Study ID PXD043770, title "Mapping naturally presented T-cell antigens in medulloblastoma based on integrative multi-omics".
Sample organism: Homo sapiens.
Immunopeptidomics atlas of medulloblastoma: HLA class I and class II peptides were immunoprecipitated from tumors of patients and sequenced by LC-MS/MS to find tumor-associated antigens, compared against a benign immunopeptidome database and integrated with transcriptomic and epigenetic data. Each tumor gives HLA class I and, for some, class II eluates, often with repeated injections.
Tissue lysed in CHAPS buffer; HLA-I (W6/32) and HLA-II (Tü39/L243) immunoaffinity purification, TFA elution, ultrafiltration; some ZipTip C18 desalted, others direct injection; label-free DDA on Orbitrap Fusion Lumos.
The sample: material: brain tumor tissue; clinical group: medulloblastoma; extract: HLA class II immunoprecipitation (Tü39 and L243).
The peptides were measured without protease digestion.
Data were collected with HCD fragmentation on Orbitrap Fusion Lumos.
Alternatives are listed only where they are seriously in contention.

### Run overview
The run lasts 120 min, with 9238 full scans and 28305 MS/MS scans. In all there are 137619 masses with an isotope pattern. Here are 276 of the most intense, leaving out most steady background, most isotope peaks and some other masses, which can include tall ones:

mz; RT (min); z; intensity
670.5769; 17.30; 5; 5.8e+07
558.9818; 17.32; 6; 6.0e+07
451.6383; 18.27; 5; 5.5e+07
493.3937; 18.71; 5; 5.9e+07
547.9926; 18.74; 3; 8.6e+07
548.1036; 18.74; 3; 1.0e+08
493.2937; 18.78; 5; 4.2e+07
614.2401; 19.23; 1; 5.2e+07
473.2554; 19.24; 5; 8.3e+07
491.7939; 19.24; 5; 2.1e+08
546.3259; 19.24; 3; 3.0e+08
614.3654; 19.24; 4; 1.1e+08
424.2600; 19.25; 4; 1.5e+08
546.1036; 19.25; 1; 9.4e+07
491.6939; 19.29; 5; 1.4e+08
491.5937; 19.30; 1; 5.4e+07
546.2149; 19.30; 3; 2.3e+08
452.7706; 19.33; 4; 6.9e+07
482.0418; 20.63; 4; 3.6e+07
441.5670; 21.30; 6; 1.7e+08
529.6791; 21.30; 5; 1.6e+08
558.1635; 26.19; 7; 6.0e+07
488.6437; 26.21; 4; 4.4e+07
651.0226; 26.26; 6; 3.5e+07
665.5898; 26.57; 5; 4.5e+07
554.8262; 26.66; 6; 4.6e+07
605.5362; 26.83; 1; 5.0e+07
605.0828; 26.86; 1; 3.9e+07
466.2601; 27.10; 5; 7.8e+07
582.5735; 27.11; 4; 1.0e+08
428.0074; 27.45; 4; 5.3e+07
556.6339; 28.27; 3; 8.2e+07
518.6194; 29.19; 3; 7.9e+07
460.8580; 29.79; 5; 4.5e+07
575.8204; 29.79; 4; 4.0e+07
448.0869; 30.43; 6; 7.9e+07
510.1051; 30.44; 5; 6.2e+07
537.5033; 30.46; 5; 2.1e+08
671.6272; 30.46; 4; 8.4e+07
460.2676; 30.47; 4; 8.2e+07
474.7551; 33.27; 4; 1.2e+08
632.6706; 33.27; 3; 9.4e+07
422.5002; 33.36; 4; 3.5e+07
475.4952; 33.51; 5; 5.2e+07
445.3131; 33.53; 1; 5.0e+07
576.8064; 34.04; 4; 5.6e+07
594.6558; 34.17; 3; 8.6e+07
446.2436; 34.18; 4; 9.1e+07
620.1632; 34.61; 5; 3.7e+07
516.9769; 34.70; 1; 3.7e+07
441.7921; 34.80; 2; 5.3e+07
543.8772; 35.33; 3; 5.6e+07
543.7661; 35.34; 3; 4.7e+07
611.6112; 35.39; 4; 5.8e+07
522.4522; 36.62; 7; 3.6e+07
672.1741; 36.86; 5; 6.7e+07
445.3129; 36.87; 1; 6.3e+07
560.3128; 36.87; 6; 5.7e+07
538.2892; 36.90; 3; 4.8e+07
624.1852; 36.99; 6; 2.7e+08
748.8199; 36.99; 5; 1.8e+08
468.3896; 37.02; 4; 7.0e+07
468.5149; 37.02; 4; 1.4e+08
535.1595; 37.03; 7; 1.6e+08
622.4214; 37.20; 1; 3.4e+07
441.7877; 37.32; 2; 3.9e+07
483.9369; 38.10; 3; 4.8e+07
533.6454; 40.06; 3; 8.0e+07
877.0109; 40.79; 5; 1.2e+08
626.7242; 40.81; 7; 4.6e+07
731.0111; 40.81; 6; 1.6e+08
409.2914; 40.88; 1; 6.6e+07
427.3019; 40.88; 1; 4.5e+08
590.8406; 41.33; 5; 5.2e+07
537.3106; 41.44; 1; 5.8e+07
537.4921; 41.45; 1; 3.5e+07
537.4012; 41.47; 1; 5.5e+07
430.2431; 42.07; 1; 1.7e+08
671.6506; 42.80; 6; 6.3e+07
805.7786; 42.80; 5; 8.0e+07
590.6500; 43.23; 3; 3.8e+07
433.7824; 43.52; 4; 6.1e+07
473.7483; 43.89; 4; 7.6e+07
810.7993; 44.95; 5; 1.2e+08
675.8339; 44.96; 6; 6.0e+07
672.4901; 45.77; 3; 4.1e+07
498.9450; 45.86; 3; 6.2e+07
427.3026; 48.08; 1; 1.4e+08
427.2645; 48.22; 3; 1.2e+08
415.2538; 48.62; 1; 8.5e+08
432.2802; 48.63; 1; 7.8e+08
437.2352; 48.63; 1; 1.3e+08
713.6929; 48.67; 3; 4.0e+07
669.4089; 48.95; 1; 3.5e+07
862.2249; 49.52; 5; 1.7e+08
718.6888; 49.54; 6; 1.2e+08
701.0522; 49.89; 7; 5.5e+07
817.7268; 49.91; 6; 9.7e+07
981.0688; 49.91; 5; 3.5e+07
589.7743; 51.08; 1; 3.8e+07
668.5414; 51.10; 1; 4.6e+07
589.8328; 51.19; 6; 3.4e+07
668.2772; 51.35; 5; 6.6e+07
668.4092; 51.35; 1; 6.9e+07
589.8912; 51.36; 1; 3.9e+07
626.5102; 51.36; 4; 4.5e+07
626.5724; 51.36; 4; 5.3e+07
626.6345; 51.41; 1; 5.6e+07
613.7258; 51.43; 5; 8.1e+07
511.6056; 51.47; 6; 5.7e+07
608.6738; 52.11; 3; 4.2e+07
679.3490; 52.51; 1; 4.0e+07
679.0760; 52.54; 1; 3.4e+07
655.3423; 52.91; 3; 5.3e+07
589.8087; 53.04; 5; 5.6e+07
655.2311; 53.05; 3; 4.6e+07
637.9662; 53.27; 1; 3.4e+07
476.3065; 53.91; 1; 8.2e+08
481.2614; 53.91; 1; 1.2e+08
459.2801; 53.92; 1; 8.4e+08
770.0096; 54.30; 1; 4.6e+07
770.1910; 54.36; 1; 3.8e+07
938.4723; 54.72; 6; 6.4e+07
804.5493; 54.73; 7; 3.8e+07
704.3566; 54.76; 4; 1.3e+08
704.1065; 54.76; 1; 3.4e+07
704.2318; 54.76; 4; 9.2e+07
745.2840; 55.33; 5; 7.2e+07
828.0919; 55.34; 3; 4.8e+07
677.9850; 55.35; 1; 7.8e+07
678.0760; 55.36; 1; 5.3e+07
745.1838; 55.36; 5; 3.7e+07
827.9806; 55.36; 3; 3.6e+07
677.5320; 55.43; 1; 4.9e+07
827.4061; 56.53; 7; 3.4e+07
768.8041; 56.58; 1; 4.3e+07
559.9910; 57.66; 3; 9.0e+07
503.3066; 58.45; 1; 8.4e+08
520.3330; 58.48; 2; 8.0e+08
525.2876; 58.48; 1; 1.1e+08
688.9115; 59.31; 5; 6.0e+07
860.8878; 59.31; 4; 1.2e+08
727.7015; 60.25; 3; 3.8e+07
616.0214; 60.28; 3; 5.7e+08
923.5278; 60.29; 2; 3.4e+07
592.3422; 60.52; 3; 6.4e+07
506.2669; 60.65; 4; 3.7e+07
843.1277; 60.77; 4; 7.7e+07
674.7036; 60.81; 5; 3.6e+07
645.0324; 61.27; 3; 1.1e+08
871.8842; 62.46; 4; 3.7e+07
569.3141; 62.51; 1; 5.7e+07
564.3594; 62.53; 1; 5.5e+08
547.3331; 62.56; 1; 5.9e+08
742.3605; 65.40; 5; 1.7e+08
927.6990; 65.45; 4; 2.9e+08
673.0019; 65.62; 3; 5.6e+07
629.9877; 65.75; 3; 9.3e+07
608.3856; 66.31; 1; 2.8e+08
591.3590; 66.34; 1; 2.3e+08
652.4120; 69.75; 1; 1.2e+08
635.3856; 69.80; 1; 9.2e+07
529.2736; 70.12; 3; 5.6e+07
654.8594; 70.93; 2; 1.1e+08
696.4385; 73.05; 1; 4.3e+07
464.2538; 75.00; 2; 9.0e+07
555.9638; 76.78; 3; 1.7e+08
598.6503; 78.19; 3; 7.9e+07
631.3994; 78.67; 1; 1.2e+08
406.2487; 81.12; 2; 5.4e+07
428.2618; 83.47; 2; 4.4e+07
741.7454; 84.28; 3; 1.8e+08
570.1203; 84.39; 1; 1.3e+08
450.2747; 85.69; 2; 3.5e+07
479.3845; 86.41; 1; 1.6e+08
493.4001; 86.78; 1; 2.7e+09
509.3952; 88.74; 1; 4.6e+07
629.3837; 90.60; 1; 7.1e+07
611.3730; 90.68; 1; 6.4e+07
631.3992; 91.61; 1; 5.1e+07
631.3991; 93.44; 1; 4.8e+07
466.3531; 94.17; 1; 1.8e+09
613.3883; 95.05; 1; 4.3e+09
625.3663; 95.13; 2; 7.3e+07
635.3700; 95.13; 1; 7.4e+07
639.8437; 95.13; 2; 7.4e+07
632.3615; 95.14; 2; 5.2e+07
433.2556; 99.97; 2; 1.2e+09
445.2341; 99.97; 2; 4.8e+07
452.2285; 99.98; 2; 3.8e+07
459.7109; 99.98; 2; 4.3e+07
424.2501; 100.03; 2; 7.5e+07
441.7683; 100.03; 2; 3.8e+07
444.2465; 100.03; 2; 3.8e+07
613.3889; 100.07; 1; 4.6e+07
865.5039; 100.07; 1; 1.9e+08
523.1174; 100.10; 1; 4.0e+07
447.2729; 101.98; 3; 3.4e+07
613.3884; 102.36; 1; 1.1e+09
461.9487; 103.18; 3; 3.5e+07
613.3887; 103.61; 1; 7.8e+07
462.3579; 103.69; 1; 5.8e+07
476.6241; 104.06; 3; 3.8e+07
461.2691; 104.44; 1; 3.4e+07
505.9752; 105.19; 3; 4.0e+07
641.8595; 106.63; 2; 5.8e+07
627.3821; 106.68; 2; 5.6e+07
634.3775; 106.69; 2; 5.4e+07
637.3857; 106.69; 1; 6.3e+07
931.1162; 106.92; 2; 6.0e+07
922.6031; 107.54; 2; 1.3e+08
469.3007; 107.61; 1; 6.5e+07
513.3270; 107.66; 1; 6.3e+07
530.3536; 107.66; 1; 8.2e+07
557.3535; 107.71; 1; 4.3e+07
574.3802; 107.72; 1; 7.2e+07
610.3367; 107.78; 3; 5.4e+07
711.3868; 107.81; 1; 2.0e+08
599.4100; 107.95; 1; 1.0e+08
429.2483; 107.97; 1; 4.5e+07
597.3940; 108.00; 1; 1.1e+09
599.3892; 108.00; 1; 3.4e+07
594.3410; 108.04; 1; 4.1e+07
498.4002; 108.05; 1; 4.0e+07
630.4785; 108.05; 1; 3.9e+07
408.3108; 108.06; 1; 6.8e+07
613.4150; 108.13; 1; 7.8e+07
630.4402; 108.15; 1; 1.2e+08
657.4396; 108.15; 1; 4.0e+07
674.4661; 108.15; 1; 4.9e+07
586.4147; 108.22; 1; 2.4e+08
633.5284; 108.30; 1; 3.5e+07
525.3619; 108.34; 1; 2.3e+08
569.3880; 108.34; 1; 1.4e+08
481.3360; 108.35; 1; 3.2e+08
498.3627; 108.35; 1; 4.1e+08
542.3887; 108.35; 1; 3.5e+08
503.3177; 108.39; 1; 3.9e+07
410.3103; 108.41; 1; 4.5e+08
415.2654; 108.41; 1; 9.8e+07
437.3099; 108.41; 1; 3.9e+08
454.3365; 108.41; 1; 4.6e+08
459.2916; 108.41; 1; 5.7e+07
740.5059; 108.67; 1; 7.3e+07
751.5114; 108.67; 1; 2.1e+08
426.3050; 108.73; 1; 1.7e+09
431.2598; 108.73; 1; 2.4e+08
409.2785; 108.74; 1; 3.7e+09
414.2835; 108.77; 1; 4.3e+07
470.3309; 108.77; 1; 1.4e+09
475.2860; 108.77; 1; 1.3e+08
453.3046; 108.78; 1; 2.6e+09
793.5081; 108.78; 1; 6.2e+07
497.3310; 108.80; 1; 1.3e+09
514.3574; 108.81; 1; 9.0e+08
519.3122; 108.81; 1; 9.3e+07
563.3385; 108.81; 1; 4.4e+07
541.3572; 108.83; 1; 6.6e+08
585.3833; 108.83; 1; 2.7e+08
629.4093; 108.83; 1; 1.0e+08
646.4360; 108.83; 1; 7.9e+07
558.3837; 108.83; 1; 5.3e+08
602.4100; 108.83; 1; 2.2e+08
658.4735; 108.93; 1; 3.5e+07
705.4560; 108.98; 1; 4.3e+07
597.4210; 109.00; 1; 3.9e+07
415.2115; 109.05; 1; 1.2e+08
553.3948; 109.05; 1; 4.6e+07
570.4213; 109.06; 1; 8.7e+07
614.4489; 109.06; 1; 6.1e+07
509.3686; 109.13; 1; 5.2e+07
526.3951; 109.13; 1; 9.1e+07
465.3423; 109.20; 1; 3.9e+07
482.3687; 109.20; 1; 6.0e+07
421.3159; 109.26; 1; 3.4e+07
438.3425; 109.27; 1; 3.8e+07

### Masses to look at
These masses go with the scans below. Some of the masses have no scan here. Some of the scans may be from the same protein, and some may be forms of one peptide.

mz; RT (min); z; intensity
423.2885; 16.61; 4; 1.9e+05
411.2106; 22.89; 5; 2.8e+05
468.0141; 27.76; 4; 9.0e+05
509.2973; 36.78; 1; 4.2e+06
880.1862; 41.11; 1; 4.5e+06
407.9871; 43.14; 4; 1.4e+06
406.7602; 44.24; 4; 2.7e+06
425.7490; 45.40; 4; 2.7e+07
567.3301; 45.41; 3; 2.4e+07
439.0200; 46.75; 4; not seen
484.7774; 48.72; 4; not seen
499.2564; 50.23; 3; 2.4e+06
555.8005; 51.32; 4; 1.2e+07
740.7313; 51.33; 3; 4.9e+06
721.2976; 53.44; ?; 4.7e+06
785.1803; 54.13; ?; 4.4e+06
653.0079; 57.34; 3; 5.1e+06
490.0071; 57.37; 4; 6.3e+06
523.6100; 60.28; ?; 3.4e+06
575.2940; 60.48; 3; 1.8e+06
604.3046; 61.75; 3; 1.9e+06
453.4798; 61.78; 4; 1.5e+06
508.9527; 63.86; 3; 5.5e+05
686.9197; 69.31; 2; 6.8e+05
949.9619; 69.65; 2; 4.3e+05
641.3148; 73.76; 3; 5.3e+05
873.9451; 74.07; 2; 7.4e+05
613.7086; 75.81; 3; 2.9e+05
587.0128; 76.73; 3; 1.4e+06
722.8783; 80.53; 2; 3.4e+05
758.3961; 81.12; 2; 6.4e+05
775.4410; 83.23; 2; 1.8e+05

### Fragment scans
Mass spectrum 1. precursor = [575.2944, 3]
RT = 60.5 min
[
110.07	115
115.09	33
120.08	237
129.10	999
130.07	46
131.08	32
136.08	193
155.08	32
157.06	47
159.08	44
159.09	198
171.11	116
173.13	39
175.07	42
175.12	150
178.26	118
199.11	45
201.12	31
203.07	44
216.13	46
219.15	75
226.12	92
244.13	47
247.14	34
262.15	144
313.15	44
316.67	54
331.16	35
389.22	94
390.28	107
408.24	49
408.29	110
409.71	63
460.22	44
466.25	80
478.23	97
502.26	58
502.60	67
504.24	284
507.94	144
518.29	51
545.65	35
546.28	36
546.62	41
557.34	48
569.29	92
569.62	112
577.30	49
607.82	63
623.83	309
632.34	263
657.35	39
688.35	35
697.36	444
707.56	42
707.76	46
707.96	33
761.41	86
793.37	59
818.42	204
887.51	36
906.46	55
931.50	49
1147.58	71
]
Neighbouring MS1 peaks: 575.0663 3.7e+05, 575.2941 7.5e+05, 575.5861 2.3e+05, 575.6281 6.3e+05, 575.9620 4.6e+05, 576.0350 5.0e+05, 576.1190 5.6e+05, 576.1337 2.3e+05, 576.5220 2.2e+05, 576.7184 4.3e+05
Best match: SDKFVSELWKDVDR
Certainty: 0.99
Other contenders: none in contention
Source protein: Myosin-9 (MYH9, P35579)
Peak labels:
697.36  y11++
623.83  y10++
504.24  y4+
632.34  y5+
120.08  imm. F
818.42  y6+
159.09  imm. W
175.12  y1+
507.94  y12+++
569.62  parent-NH3+++
478.23  b4+
389.22  y3+
569.29  parent-H2O+++
761.41  y12++
466.25  y7++
219.15  internal FV-CO
1147.58  y9+
409.71  y6++
793.37  b7+
906.46  b8+
316.67  y5++
577.30  b5+
931.50  y7+
244.13  internal DK
216.13  internal DK-CO
460.22  b4-H2O+
203.07  b2+
313.15  b3-H2O+
175.07  a2+
331.16  b3+
688.35  y11-H2O++
247.14  internal FV

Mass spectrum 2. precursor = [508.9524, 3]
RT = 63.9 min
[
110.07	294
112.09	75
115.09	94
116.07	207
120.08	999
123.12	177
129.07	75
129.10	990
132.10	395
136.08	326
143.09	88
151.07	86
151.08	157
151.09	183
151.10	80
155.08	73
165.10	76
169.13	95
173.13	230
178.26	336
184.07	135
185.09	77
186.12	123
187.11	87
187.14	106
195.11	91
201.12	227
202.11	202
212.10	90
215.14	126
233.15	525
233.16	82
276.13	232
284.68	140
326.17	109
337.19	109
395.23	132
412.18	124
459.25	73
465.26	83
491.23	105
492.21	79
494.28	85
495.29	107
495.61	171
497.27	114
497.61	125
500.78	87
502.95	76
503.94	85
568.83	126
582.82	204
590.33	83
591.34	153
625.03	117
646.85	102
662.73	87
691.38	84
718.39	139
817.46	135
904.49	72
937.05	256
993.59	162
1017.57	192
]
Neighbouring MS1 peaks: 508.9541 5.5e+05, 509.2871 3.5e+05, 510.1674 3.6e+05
Best match: GKKEFQVSLFQTL
Certainty: 0.99
Other contenders: none in contention
Source protein: Cullin-4A (CUL4A, Q13619)
Peak labels:
120.08  imm. F
233.15  y2+
132.10  y1+
582.82  b10++
1017.57  b9+
718.39  b6+
817.46  b7+
215.14  y2-H2O+
186.12  b2+
646.85  b11++
590.33  b5+
502.95  parent-H2O+++
904.49  b8+

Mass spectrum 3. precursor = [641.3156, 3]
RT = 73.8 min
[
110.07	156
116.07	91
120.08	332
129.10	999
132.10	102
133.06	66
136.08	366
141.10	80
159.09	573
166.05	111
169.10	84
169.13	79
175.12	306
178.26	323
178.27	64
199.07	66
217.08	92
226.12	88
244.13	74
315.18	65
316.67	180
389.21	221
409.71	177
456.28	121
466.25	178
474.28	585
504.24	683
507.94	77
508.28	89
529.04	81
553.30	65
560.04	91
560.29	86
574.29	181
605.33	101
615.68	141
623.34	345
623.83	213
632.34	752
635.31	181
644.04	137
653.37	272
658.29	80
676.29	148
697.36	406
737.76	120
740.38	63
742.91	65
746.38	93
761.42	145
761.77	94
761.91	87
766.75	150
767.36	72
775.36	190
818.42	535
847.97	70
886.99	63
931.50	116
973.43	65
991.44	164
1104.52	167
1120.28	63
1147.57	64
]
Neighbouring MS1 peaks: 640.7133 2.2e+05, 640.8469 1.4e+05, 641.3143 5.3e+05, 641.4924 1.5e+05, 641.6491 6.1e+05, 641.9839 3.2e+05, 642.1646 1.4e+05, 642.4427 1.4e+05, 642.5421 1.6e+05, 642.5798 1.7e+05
Relative to scan 1, this peptide measures about 198.06 Da heavier. Shared peaks include scan 1's y5++, y6+, y6++, y7+, y7++, y9+, y10++ and y11++. Shifted by that mass: that scan's b4+ to 676.29 (b6+ here), b5+ to 775.36 (b7+ here), b7+ to 991.44 (b9+ here), b8+ to 1104.52 (b10+ here).
Best match: (pyro)-QSSDKFVSELWKDVDR
Certainty: 0.99
Other contenders: none in contention
Source protein: Myosin-9 (MYH9, P35579)
Peak labels:
632.34  y5+
504.24  y4+
159.09  imm. W
818.42  y6+
697.36  y11++
120.08  imm. F
175.12  y1+
389.21  y3+
623.83  y10++
775.36  b7+
635.31  parent-H2O+++
574.29  y9++
316.67  y5++
466.25  y7++
409.71  y6++
1104.52  b10+
991.44  b9+
676.29  b6+
931.50  y7+
217.08  internal SE
658.29  b6-H2O+
244.13  internal DK
767.36  b13++
199.07  b2+
973.43  b9-H2O+
315.18  internal WK
1147.57  y9+

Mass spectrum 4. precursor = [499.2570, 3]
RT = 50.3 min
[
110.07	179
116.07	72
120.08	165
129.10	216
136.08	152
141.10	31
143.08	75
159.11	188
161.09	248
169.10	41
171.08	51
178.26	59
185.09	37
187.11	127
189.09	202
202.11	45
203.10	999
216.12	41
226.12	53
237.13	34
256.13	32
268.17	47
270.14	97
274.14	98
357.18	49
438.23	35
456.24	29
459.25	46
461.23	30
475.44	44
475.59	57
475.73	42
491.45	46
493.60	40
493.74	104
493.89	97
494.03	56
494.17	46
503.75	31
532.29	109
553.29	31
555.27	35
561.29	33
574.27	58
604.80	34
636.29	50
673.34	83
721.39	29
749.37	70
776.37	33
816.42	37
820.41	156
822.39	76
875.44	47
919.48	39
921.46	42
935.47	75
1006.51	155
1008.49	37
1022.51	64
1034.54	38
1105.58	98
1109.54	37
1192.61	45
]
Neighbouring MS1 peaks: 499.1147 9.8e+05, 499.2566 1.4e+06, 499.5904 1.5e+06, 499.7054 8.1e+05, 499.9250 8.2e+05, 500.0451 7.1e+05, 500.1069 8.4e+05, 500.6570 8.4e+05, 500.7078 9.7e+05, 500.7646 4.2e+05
Best match: TSVSVFVDHHLAPS
Certainty: 0.99
Other contenders: none in contention
Source protein: Complement C4-A (C4A, P0C0L4) (or a close relative)
Peak labels:
203.10  y2+
161.09  a2+
189.09  b2+
159.11  internal SV-CO
110.07  imm. H
120.08  imm. F
187.11  internal SV
274.14  y3+
270.14  b3-H2O+
1022.51  y9+
171.08  b2-H2O+
357.18  b4-H2O+
875.44  y8+
459.25  internal HHLA
169.10  internal AP
1109.54  b10+
185.09  y2-H2O+
555.27  b10++
604.80  y11++
776.37  y7+
561.29  y10++
256.13  y3-H2O+
141.10  internal AP-CO
456.24  b5-H2O+

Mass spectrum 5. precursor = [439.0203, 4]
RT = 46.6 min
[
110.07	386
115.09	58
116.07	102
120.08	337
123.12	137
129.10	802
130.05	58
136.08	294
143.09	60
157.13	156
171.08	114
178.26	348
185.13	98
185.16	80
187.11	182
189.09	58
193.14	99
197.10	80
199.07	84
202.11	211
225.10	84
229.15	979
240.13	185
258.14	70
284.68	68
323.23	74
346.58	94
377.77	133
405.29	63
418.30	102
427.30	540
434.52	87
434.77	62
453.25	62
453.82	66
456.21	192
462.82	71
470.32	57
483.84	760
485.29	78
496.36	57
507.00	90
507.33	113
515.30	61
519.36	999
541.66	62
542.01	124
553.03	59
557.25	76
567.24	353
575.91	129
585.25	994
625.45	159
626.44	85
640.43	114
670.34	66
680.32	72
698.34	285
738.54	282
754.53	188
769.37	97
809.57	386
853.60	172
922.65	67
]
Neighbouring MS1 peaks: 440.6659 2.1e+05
Best match: ESEKELALVKRLKPL
Certainty: 0.99
Other contenders: none in contention
Source protein: Cation-dependent mannose-6-phosphate receptor (M6PR, P20645)
Peak labels:
519.36  y9++
585.25  b5-H2O+
229.15  y2+
483.84  y8++
427.30  y7++
698.34  b6-H2O+
456.21  b4-H2O+
754.53  y6+
240.13  internal EK-H2O
853.60  y7+
157.13  internal LA-CO
377.77  y6++
575.91  y10++
542.01  y14+++
640.43  y11++
185.13  internal LA
769.37  b7-H2O+
346.58  y9+++
434.52  parent-H2O++++
626.44  y5+
199.07  b2-H2O+
258.14  internal EK
434.77  parent-H2O++++ isotope
189.09  a2+

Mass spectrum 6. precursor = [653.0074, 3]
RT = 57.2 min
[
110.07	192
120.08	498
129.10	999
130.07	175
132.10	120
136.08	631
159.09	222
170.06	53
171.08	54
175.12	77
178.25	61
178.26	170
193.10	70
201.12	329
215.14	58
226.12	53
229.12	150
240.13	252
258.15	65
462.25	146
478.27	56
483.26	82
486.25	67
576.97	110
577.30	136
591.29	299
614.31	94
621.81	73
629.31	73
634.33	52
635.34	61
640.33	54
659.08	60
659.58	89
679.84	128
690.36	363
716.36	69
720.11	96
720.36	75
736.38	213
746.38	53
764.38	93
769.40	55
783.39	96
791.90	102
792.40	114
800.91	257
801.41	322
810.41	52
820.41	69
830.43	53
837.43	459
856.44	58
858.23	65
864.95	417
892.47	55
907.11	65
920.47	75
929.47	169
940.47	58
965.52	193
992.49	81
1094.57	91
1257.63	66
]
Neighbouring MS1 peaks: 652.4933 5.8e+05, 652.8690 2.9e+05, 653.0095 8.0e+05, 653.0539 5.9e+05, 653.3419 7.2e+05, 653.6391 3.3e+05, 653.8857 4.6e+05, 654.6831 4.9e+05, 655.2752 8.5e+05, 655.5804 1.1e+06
Best match: VEKELTYEKFVEWTR
Certainty: 0.99
Other contenders: none in contention
Source protein: Serpin B6 (SERPINB6, P35237)
Peak labels:
136.08  imm. Y
120.08  imm. F
837.43  y6+
864.95  y13++
690.36  y5+
201.12  a2+
801.41  y12++ isotope
591.29  y4+
800.91  y12++
240.13  internal EK-H2O
159.09  imm. W
736.38  y11++
965.52  y7+
929.47  y14++
229.12  b2+
462.25  y3+
577.30  y13+++ isotope
679.84  y10++
792.40  y12-H2O++ isotope
576.97  y13+++
791.90  y12-H2O++
1094.57  y8+
483.26  y7++
992.49  b8+
175.12  y1+
920.47  y14-H2O++
629.31  y9++
820.41  y6-NH3+
486.25  b4+
1257.63  y9+
258.15  internal EK
856.44  y13-NH3++
215.14  internal LT
634.33  b10++

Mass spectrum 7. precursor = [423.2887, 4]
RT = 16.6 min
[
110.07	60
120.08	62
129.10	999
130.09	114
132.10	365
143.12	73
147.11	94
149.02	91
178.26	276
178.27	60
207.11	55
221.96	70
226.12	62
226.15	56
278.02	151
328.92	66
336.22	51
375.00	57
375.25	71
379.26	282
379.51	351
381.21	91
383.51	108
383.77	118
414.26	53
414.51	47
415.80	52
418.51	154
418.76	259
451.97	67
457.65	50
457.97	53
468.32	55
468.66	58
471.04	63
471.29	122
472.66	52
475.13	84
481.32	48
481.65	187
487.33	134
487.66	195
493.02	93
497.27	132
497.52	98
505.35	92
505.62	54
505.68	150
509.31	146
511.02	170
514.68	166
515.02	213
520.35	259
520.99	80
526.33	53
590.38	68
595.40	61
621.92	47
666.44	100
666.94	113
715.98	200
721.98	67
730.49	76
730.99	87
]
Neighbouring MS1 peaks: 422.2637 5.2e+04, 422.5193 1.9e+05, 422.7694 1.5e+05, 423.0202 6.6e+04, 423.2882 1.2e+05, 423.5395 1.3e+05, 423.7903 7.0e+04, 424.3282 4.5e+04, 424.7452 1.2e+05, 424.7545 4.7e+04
Best match: KNKHKRKKVKLAVL
Certainty: 0.60
Other contenders: anything else (prob. 0.40)
Source protein: Ubiquitin-ribosomal protein eS31 fusion protein (RPS27A, P62979), if the peptide is right
Peak labels:
132.10  y1+
520.35  b13+++
715.98  y12-NH3++
487.66  b12+++ isotope
487.33  b12+++
730.99  b12++ isotope
730.49  b12++
721.98  b12-NH3++
226.12  b2-NH3+
110.07  imm. H

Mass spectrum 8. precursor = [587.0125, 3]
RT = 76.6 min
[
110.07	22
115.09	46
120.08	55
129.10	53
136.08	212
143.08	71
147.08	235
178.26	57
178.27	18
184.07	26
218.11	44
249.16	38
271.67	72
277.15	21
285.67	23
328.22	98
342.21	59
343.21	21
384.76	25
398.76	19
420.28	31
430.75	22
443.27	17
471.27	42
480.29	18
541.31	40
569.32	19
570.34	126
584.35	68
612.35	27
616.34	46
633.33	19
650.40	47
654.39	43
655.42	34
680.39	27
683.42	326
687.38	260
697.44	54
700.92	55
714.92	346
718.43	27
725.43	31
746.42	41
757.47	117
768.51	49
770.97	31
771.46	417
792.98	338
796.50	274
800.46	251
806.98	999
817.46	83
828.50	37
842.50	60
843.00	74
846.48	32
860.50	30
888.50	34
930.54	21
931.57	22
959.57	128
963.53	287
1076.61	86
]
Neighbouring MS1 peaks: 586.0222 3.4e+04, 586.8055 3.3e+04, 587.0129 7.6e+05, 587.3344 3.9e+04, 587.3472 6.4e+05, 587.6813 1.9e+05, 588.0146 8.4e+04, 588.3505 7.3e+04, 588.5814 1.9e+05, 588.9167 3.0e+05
Best match: VSRQVLIYLARELAAG
Certainty: 0.99
Other contenders: none in contention
Source protein: Carboxypeptidase D (CPD, O75976)
Peak labels:
806.98  b14++
771.46  b13++
714.92  b12++
683.42  b6+
963.53  y9+
796.50  b7+
687.38  y7+
800.46  y8+
147.08  y2+
136.08  imm. Y
959.57  b8+
570.34  b5+
1076.61  y10+
843.00  b15++ isotope
143.08  internal AA
842.50  b15++
342.21  b6++
768.51  a7+
650.40  b11++
616.34  y6+
115.09  internal AA-CO
218.11  y3+
471.27  b4+
249.16  internal IY-CO
655.42  a6+
285.67  b5++
931.57  a8+
343.21  b3+
277.15  internal IY
398.76  b7++
480.29  b8++
443.27  a4+

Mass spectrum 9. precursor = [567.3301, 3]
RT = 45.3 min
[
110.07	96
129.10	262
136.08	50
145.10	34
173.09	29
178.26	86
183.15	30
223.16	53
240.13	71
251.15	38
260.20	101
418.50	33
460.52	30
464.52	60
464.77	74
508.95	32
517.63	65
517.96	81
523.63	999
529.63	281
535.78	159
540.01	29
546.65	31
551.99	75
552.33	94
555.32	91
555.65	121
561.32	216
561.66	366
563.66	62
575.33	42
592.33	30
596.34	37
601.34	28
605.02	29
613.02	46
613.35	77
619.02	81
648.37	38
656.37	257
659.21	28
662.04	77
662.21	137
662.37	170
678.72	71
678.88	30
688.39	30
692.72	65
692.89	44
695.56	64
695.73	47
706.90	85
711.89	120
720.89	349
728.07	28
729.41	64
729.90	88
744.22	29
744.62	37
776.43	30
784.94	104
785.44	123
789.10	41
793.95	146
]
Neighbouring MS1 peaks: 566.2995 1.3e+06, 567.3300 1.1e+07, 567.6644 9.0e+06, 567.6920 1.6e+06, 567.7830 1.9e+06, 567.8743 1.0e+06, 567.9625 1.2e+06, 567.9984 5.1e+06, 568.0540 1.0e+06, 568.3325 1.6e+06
Best match: TAEREIVRDIKEKL
Certainty: 0.90
Other contenders: none in contention
Source protein: Actin, cytoplasmic 2 (ACTG1, P63261) (or a close relative)
Peak labels:
561.66  parent-NH3+++
720.89  b12++
656.37  b11++
561.32  parent-H2O+++
535.78  b9++
785.44  b13++ isotope
711.89  b12-H2O++
784.94  b13++
260.20  y2+
145.10  a2+
776.43  b13-NH3++
592.33  b10++
173.09  b2+

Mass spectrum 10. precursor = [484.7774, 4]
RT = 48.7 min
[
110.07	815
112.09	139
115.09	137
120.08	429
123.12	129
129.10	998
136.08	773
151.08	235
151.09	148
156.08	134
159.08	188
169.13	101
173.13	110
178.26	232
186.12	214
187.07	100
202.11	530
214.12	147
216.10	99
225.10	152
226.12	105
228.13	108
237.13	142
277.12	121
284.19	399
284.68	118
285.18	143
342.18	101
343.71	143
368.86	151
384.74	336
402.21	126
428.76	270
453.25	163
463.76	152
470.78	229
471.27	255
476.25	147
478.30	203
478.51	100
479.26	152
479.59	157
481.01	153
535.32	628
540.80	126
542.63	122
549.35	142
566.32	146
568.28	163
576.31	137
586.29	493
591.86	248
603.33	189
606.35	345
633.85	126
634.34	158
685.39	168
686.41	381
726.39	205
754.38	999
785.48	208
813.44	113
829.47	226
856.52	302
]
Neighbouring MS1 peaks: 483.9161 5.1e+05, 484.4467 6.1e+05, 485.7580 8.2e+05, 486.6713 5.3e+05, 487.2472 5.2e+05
Best match: DAVRGSPAINVAVHVFRK
Certainty: 0.99
Other contenders: none in contention
Source protein: Transthyretin (TTR, P02766)
Peak labels:
754.38  b8+
129.10  y1-H2O+
110.07  imm. H
535.32  y9++
586.29  b6+
120.08  imm. F
686.41  y5+
856.52  y7+
428.76  y7++
591.86  y10++
186.12  internal NV-CO
785.48  y6+
726.39  a8+
478.30  y8++
159.08  a2+
568.28  b6-H2O+
214.12  internal NV
343.71  y5++
549.35  y4+
237.13  internal VH
112.09  imm. R-NH3
576.31  b12++
228.13  internal IN
342.18  b7++
187.07  b2+

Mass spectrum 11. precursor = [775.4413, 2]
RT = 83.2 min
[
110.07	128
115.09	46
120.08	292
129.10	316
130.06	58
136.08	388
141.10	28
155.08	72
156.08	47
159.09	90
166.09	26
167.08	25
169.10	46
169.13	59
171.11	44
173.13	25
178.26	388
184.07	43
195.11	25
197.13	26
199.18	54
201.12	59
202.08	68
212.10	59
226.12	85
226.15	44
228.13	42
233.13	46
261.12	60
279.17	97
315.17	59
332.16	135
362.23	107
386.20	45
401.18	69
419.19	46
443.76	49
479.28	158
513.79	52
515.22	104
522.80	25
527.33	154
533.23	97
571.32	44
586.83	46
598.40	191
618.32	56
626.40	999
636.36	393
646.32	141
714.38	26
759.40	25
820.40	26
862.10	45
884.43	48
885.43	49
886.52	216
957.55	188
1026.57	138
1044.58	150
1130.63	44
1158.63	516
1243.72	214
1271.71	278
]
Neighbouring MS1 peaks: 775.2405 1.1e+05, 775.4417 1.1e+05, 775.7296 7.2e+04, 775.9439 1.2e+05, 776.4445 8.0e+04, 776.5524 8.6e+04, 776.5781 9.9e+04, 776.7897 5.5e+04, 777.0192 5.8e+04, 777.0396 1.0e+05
Best match: RSGLIVPYASNLIF
Certainty: 0.99
Other contenders: none in contention
Source protein: Multiple inositol polyphosphate phosphatase 1 (MINPP1, Q9UNW1)
Peak labels:
626.40  b6+
1158.63  b11+
636.36  b12++
136.08  imm. Y
120.08  imm. F
1271.71  b12+
886.52  b8+
1243.72  a12+
598.40  a6+
957.55  b9+
479.28  b9++
527.33  b5+
1044.58  b10+
646.32  internal PYASNL
1026.57  b10-H2O+
332.16  internal PYA
362.23  b7++
533.23  internal PYASN
279.17  y2+
202.08  internal SN
261.12  internal PY
169.13  internal VP-CO
315.17  internal SNL
513.79  b10-H2O++
443.76  b8++
233.13  internal PY-CO
419.19  internal PYAS
386.20  internal ASNL
1130.63  a11+
171.11  internal GL
184.07  internal SN-H2O
228.13  internal NL
197.13  internal VP
166.09  y1+
522.80  b10++

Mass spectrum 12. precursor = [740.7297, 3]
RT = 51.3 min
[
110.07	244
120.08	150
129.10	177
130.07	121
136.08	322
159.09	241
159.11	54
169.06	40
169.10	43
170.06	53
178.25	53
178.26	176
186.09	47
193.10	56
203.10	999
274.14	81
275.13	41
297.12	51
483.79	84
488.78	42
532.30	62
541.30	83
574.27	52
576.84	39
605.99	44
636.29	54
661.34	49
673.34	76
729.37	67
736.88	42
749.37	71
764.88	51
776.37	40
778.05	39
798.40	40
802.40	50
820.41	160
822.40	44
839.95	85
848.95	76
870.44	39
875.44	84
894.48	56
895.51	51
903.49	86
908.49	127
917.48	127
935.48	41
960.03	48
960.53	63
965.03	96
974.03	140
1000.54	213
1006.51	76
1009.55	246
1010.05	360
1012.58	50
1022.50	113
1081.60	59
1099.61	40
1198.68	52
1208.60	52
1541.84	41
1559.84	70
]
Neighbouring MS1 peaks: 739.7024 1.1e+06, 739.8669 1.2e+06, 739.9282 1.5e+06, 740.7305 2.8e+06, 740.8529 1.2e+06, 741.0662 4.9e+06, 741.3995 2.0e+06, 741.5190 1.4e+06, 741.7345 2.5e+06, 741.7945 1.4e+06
Relative to scan 4, the neutral mass is about 724.42 Da heavier. The peaks in common include that scan's y2+, y3+, y7+, y8+ and y9+. Moved by the same mass, divided by the ion's charge: that scan's b10++ to 917.48 (b16++ here).
Best match: EPKRTLTSVSVFVDHHLAPS
Certainty: 0.99
Other contenders: none in contention
Source protein: Complement C4-A (C4A, P0C0L4) (or a close relative)
Peak labels:
203.10  y2+
1010.05  b18++ isotope
1009.55  b18++
110.07  imm. H
1000.54  b18-H2O++
120.08  imm. F
974.03  b17++
917.48  b16++
908.49  b16-H2O++
1022.50  y9+
965.03  b17-H2O++
839.95  b15-H2O++
875.44  y8+
541.30  b10-H2O++
274.14  y3+
848.95  b15++
1559.84  b14+
1081.60  b10-H2O+
1208.60  y11+
1198.68  b11+
895.51  b8-H2O+
1012.58  b9+
661.34  y6+
169.10  b3-H2O++
275.13  internal HH
1541.84  b14-H2O+
1099.61  b10+
776.37  y7+

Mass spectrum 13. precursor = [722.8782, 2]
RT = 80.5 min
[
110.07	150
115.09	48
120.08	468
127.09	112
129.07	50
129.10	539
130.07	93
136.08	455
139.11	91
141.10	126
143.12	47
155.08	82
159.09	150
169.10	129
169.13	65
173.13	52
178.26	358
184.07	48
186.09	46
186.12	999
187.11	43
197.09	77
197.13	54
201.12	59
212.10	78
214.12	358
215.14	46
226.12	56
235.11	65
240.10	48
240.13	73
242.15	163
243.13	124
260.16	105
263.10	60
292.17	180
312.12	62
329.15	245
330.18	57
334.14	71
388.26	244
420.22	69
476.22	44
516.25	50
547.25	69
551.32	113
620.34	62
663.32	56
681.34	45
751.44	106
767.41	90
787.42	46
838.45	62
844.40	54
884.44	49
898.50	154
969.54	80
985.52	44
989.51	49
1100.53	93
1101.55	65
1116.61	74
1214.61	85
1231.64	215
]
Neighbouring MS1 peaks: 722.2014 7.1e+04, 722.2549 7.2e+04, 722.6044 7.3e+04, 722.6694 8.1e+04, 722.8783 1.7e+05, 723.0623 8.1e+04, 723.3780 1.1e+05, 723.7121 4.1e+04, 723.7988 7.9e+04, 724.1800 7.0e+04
Best match: NVDFAFSLYKQL
Certainty: 0.99
Other contenders: none in contention
Source protein: Alpha-1-antichymotrypsin (SERPINA3, P01011)
Peak labels:
186.12  a2+
120.08  imm. F
136.08  imm. Y
214.12  b2+
329.15  b3+
388.26  y3+
1231.64  y10+
292.17  internal YK
242.15  y2-H2O+
898.50  y7+
243.13  y2-NH3+
551.32  y4+
751.44  y6+
260.16  y2+
1214.61  y10-NH3+
969.54  y8+
197.09  b2-NH3+
1116.61  y9+
334.14  internal DFA
420.22  internal YKQ
547.25  b5+
235.11  internal FS
312.12  b3-NH3+
263.10  internal DF
201.12  internal SL
173.13  internal SL-CO
476.22  b4+

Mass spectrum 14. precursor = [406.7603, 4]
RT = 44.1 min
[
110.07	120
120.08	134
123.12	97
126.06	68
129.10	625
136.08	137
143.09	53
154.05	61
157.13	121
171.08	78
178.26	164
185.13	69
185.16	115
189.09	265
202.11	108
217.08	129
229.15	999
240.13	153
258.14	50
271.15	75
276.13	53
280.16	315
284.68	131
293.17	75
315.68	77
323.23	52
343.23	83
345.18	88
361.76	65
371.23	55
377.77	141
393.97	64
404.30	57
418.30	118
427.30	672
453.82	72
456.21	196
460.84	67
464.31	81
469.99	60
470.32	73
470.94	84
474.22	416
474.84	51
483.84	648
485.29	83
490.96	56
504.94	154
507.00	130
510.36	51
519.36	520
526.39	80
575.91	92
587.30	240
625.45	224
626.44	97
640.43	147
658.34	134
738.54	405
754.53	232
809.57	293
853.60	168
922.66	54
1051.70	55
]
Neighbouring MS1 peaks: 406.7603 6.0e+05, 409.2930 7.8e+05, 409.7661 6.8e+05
Against scan 5, the neutral mass is about 129.04 Da lighter. The peaks in common include that scan's y6+, y6++, y7+, y7++, y8++, y9++, y10++ and y11++.
Best match: SEKELALVKRLKPL
Certainty: 0.99
Other contenders: none in contention
Source protein: Cation-dependent mannose-6-phosphate receptor (M6PR, P20645)
Peak labels:
229.15  y2+
427.30  y7++
483.84  y8++
519.36  y9++
474.22  b4+
189.09  a2+
587.30  b5+
754.53  y6+
456.21  b4-H2O+
853.60  y7+
240.13  internal EK-H2O
640.43  y11++
377.77  y6++
658.34  b6+
217.08  b2+
157.13  internal LA-CO
575.91  y10++
345.18  b3+
470.32  y12+++ isotope
185.13  internal LA
469.99  y12+++
371.23  internal KEL
258.14  internal EK

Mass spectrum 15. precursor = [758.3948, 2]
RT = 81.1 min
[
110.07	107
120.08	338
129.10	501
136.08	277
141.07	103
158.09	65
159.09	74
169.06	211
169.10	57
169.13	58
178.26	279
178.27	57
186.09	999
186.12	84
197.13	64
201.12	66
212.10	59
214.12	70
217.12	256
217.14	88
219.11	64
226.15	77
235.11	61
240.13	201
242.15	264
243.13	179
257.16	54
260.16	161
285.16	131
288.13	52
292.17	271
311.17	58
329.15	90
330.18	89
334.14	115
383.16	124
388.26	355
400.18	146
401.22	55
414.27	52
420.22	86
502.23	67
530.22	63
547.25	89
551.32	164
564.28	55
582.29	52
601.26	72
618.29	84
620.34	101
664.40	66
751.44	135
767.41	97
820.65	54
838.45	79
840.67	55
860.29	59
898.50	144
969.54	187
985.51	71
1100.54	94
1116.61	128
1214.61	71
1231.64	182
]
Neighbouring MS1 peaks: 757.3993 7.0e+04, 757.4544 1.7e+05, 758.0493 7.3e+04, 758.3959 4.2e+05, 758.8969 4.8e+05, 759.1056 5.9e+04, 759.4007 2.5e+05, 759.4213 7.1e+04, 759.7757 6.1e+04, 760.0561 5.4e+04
Against scan 13, the neutral mass is about 71.03 Da heavier. The peaks in common include that scan's y2+, y3+, y4+, y6+, y7+, y8+, y9+ and y10+. Moved by the same mass: that scan's b2+ to 285.16 (b3+ here), b3+ to 400.18 (b4+ here), b4+ to 547.25 (b5+ here), b5+ to 618.29 (b6+ here).
Best match: ANVDFAFSLYKQL
Certainty: 0.99
Other contenders: none in contention
Source protein: Alpha-1-antichymotrypsin (SERPINA3, P01011)
Peak labels:
186.09  b2+
388.26  y3+
120.08  imm. F
136.08  imm. Y
292.17  internal YK
242.15  y2-H2O+
169.06  b2-NH3+
969.54  y8+
1231.64  y10+
243.13  y2-NH3+
551.32  y4+
260.16  y2+
400.18  b4+
898.50  y7+
751.44  y6+
285.16  b3+
1116.61  y9+
383.16  b4-NH3+
334.14  internal DFA
329.15  internal NVD
547.25  b5+
420.22  internal YKQ
186.12  internal NV-CO
618.29  b6+
601.26  b6-NH3+
1214.61  y10-NH3+
214.12  internal NV
201.12  internal SL
664.40  y5+
158.09  a2+
219.11  internal FA
530.22  b5-NH3+
235.11  internal FS
257.16  a3+

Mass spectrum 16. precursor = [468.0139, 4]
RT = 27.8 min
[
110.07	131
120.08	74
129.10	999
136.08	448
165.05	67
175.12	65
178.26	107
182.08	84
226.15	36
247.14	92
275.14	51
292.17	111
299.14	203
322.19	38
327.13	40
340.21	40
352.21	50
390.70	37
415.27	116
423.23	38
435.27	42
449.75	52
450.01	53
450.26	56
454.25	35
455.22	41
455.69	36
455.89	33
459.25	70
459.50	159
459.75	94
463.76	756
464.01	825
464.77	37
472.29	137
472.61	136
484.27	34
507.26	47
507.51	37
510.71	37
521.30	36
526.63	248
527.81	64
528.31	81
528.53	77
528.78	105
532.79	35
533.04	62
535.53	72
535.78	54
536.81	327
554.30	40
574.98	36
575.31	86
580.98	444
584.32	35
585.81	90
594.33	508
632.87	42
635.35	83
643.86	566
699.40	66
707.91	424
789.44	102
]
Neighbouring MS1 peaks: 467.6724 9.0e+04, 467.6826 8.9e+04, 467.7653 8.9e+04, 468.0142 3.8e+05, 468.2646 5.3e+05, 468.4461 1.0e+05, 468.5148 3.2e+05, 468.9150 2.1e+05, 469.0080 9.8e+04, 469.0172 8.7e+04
Best match: KYYKVDENGKISRLR
Certainty: 0.99
Other contenders: none in contention
Source protein: Ubiquitin-ribosomal protein eS31 fusion protein (RPS27A, P62979)
Peak labels:
464.01  parent-NH3++++ isotope
463.76  parent-NH3++++
643.86  y11++
594.33  y10++
136.08  imm. Y
580.98  y14+++
707.91  y12++
536.81  y9++
526.63  y13+++
299.14  internal YY-CO
472.29  y8++
415.27  y7++
292.17  b2+
789.44  y13++
585.81  y10-NH3++
635.35  y11-NH3++
528.31  y9-NH3++
699.40  y12-NH3++
175.12  y1+
527.81  y9-H2O++
275.14  b2-NH3+
455.22  b3+
554.30  internal YYKV
327.13  internal YY
390.70  b6-NH3++

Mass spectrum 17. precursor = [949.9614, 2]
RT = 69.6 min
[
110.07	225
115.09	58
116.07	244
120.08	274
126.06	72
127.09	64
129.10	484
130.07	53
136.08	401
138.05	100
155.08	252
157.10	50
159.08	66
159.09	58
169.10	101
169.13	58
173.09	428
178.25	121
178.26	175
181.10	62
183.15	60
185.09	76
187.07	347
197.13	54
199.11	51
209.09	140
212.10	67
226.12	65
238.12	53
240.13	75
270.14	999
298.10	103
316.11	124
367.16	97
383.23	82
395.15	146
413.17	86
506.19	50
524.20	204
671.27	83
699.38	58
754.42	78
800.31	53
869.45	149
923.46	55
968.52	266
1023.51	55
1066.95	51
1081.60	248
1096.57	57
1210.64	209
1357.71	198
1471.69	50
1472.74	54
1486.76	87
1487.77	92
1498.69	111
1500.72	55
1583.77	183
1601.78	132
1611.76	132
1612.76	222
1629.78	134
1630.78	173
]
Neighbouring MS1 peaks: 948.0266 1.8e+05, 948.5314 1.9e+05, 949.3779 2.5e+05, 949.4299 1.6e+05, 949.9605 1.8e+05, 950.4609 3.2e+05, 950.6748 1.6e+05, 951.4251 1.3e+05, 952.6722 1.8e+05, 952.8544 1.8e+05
Best match: EPGEEFEIVDRSQLPGP
Certainty: 0.99
Other contenders: none in contention
Source protein: RUN and FYVE domain-containing protein 1 (RUFY1, Q96T51)
Peak labels:
270.14  y3+
173.09  y2+
187.07  internal GE
120.08  imm. F
968.52  y9+
155.08  y2-H2O+
1081.60  y10+
116.07  y1+
1612.76  b14-H2O+ isotope
1210.64  y11+
524.20  b5-H2O+
1357.71  y12+
1630.78  b14+ isotope
869.45  y8+
395.15  b4-H2O+
209.09  b2-H2O+
1629.78  b14+
1611.76  b14-H2O+
1601.78  a14+
316.11  internal GEE
1498.69  b13-H2O+
298.10  internal GEE-H2O
1487.77  y13+ isotope
1486.76  y13+
413.17  b4+
671.27  b6-H2O+
383.23  y4+
754.42  y7+
159.08  internal GE-CO
800.31  b7-H2O+
199.11  a2+

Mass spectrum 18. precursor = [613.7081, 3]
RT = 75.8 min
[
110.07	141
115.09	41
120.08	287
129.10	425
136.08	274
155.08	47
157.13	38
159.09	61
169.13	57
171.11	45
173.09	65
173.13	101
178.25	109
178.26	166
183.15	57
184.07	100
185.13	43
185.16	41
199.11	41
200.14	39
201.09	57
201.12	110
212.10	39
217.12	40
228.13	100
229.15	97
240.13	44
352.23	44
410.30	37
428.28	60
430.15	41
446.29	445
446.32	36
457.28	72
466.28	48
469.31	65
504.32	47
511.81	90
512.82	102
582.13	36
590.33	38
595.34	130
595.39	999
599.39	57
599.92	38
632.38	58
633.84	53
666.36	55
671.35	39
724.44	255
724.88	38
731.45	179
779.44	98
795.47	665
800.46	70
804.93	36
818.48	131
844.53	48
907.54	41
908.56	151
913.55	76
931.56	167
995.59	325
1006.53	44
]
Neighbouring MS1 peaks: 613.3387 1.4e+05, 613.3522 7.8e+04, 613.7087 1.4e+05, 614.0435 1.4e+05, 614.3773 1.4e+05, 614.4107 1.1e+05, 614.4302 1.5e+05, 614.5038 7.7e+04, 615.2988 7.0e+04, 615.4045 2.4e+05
Best match: VQKIYVISLAEPRLPL
Certainty: 0.99
Other contenders: none in contention
Source protein: Aspartate--tRNA ligase, cytoplasmic (DARS1, P14868)
Peak labels:
595.39  y5+
795.47  y7+
995.59  y9+
136.08  imm. Y
724.44  y6+
731.45  b6+
931.56  b8+
908.56  y8+
201.12  internal IS
173.13  internal IS-CO
228.13  b2+
229.15  y2+
913.55  b8-H2O+
457.28  b8-H2O++
469.31  b4+
173.09  internal AE-CO
632.38  b5+
201.09  internal AE
844.53  b7+
466.28  b8++
504.32  internal KIYV
185.13  internal LA
200.14  a2+
157.13  internal LA-CO

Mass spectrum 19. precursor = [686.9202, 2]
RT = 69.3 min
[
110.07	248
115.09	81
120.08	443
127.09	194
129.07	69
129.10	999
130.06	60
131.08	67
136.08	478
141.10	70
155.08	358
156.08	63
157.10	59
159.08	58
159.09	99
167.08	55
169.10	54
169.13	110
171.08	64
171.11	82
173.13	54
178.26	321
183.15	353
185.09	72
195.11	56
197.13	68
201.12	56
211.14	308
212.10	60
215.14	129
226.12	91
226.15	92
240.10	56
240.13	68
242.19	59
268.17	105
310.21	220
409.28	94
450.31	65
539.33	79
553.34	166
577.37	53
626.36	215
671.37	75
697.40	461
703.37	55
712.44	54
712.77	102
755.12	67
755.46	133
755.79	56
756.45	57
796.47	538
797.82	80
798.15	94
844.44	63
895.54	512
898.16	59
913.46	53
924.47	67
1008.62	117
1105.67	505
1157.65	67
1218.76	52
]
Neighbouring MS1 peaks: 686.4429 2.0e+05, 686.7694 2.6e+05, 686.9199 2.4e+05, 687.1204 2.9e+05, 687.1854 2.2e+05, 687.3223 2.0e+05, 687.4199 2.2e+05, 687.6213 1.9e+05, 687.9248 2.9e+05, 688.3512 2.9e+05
Best match: GPLPIVVASPRGPL
Certainty: 0.99
Other contenders: none in contention
Source protein: Small ribosomal subunit protein uS5m (MRPS5, P82675)
Peak labels:
796.47  y8+
895.54  y9+
1105.67  y11+
697.40  y7+
155.08  b2+
211.14  y2-H2O+
310.21  internal PIV
626.36  y6+
127.09  a2+
553.34  y11++
1008.62  y10+
268.17  b3+
409.28  internal PIVV
539.33  y5+
577.37  b6+
1218.76  y12+

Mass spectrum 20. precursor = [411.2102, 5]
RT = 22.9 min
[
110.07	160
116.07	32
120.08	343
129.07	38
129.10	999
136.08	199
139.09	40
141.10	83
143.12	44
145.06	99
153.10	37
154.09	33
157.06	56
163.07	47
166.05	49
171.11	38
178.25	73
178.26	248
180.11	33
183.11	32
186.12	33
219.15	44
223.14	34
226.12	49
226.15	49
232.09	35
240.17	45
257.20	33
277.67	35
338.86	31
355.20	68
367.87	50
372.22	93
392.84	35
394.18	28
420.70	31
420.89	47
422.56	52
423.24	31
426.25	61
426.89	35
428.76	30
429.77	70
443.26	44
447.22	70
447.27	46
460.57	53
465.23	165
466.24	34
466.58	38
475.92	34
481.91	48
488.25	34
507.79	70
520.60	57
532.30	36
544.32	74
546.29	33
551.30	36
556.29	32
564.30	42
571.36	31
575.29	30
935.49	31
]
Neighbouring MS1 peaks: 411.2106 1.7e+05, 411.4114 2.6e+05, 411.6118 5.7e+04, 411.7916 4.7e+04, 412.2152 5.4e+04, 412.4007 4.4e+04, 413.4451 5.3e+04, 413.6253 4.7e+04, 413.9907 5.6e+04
Best match: KKDAKSNYKM(ox)MFVKSSGS
Certainty: 0.65
Other contenders: KKDAKSNYKMM(ox)FVKSSGS (prob. 0.35)
Source protein: Small acidic protein (SMAP, O00193)
Peak labels under the best match:
129.10  b2++
120.08  imm. F
136.08  imm. Y
465.23  y5+
145.06  y2-H2O+
372.22  b3+
447.22  y5-H2O+
355.20  b9+++
163.07  y2+
240.17  b2-NH3+
443.26  b4+
564.30  y6+
532.30  b9++
232.09  y3-H2O+
277.67  b5-NH3++
257.20  b2+
546.29  y6-H2O+
571.36  b5+
935.49  b8+

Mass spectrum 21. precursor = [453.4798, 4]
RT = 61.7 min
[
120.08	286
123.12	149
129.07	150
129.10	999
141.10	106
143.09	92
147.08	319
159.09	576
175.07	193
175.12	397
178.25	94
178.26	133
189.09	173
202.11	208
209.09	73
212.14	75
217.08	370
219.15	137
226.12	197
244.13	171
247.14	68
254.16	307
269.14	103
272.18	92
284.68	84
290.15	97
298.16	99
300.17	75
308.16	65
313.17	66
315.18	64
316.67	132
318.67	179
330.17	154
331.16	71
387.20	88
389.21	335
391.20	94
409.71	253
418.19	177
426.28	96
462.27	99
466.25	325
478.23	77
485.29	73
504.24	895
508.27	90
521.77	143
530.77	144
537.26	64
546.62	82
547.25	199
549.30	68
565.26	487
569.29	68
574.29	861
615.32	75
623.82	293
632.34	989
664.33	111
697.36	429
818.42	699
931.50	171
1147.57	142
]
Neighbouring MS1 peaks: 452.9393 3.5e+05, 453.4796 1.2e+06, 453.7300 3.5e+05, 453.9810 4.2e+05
Relative to scan 1, this peptide measures about 87.03 Da heavier. Shared peaks include that scan's y5++, y6+, y6++, y7+, y7++, y9+, y10++ and y11++. Shifted by that mass: scan 1's b3+ to 418.19 (b4+ here), b4+ to 565.26 (b5+ here), b5+ to 664.33 (b6+ here).
Best match: SSDKFVSELWKDVDR
Certainty: 0.99
Other contenders: none in contention
Source protein: Myosin-9 (MYH9, P35579)
Peak labels:
632.34  y5+
504.24  y4+
574.29  y9++
818.42  y6+
159.09  imm. W
565.26  b5+
697.36  y11++
175.12  y1+
217.08  internal SE
389.21  y3+
466.25  y7++
147.08  a2+
623.82  y10++
120.08  imm. F
409.71  y6++
547.25  b5-H2O+
175.07  b2+
418.19  b4+
189.09  internal SE-CO
931.50  y7+
244.13  internal DK
330.17  internal SEL
530.77  y8++
521.77  y8-H2O++
1147.57  y9+
219.15  internal FV-CO
316.67  y5++
664.33  b6+
462.27  internal KFVS
290.15  y2+
391.20  internal DKF
272.18  internal LW-CO
478.23  internal SDKF
300.17  internal LW
615.32  y5-NH3+
331.16  internal SDK
247.14  internal FV
308.16  y5-NH3++
537.26  a5+
315.18  internal WK

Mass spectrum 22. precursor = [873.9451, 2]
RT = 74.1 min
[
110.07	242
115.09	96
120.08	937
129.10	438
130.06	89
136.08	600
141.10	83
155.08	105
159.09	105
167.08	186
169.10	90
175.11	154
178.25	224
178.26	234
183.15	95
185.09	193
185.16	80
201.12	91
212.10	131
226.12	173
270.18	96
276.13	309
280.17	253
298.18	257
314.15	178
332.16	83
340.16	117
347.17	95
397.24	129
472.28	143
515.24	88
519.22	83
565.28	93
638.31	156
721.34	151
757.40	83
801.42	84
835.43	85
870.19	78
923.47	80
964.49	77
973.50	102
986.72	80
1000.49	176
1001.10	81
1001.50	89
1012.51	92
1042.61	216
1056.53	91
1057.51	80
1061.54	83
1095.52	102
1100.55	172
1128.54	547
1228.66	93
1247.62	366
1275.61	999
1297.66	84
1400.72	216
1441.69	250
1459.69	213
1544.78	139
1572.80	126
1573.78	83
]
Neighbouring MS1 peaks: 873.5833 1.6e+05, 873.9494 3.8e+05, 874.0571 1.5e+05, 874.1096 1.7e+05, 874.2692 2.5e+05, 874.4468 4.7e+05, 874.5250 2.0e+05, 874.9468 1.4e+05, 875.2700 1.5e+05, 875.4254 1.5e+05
Best match: AGFAGDDAPRAVFPSIVG
Certainty: 0.99
Other contenders: none in contention
Source protein: Actin, cytoplasmic 2 (ACTG1, P63261) (or a close relative)
Peak labels:
1275.61  b13+
120.08  imm. F
1128.54  b12+
1247.62  a13+
276.13  b3+
298.18  internal PSI
280.17  internal PSI-H2O
1441.69  b15-H2O+
1400.72  y14+
1042.61  y10+
1459.69  b15+
185.09  internal PS
167.08  internal PS-H2O
314.15  internal FPS-H2O
1100.55  a12+
638.31  b13++
175.11  y2+
721.34  b15-H2O++
472.28  y5+
1544.78  a16+
397.24  internal PSIV
1572.80  b16+
270.18  y3-H2O+
347.17  b4+
1228.66  y12+
201.12  internal SI
169.10  internal AP
515.24  b11++
519.22  b6+
141.10  internal AP-CO
332.16  internal FPS

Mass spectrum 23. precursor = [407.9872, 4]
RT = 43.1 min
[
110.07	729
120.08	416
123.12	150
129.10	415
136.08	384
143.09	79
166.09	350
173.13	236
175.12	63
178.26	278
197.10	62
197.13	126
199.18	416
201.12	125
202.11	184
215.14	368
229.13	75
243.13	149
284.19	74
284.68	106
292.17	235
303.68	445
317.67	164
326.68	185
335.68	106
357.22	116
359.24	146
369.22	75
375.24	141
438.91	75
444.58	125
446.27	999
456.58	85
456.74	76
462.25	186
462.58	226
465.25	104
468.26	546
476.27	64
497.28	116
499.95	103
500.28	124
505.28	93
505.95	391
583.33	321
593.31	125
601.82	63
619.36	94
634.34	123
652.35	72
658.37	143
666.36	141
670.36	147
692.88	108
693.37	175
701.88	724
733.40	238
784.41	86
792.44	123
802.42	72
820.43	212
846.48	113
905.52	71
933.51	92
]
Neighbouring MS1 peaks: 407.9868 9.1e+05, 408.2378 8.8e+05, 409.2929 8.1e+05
Best match: IISIRVYNSHSLRA
Certainty: 0.99
Other contenders: none in contention
Source protein: Myoferlin (MYOF, Q9NZM1)
Peak labels:
446.27  y4+
110.07  imm. H
701.88  y12++
468.26  y12+++
199.18  a2+
505.95  y13+++
136.08  imm. Y
583.33  y5+
173.13  internal IS-CO
292.17  y5++
326.68  y6-H2O++
693.37  y12-NH3++
670.36  y6+
359.24  y3+
658.37  y11++
593.31  y10-NH3++
201.12  internal IS
357.22  internal SIR
692.88  y12-H2O++
335.68  y6++
784.41  y7+
229.13  y2-NH3+
652.35  y6-H2O+
601.82  y10++

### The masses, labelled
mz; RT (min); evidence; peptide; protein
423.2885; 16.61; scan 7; KNKHKRKKVKLAVL (uncertain); RPS27A, if the peptide is right
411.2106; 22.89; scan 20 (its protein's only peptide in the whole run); KKDAKSNYKM(ox)MFVKSSGS (site uncertain); SMAP (rests on one peptide)
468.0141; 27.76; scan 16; KYYKVDENGKISRLR; RPS27A
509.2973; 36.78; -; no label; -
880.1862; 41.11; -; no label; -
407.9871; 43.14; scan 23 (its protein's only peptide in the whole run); IISIRVYNSHSLRA; MYOF (rests on one peptide)
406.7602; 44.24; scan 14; SEKELALVKRLKPL; M6PR
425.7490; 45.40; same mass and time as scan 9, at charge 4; TAEREIVRDIKEKL; ACTG1 (or a close relative)
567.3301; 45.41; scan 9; TAEREIVRDIKEKL; ACTG1 (or a close relative)
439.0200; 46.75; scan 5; ESEKELALVKRLKPL; M6PR
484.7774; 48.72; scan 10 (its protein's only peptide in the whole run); DAVRGSPAINVAVHVFRK; TTR (rests on one peptide)
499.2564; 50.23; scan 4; TSVSVFVDHHLAPS; C4A (or a close relative)
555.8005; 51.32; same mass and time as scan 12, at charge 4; EPKRTLTSVSVFVDHHLAPS; C4A (or a close relative)
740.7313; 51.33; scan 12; EPKRTLTSVSVFVDHHLAPS; C4A (or a close relative)
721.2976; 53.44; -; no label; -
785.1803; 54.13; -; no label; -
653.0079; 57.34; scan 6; VEKELTYEKFVEWTR; SERPINB6
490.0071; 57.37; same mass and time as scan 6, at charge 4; VEKELTYEKFVEWTR; SERPINB6
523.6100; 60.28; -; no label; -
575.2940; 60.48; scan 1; SDKFVSELWKDVDR; MYH9
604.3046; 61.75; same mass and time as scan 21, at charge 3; SSDKFVSELWKDVDR; MYH9
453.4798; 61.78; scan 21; SSDKFVSELWKDVDR; MYH9
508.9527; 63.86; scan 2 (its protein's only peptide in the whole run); GKKEFQVSLFQTL; CUL4A (rests on one peptide)
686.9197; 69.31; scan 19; GPLPIVVASPRGPL; MRPS5
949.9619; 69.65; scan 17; EPGEEFEIVDRSQLPGP; RUFY1
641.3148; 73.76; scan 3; (pyro)-QSSDKFVSELWKDVDR; MYH9
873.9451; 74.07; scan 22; AGFAGDDAPRAVFPSIVG; ACTG1 (or a close relative)
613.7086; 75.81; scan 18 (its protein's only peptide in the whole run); VQKIYVISLAEPRLPL; DARS1 (rests on one peptide)
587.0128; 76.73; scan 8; VSRQVLIYLARELAAG; CPD
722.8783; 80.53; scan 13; NVDFAFSLYKQL; SERPINA3
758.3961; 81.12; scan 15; ANVDFAFSLYKQL; SERPINA3
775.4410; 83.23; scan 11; RSGLIVPYASNLIF; MINPP1

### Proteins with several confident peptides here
- Scans 1, 3 and 21: 3 peptides of Myosin-9 (MYH9, P35579). These scans cover residues 602-617 of its 1960 residues.
- Scans 4 and 12: 2 peptides of Complement C4-A (C4A, P0C0L4). These scans cover residues 521-540 of its 1744 residues. Each could also come from a close relative.
- Scans 5 and 14: 2 peptides of Cation-dependent mannose-6-phosphate receptor (M6PR, P20645). These scans cover residues 41-55 of its 277 residues.
- Scans 9 and 22: 2 peptides of Actin, cytoplasmic 2 (ACTG1, P63261). These scans cover residues 19-36 and 203-216 of its 375 residues. Each could also come from a close relative.
- Scans 13 and 15: 2 peptides of Alpha-1-antichymotrypsin (SERPINA3, P01011). These scans cover residues 52-64 of its 423 residues.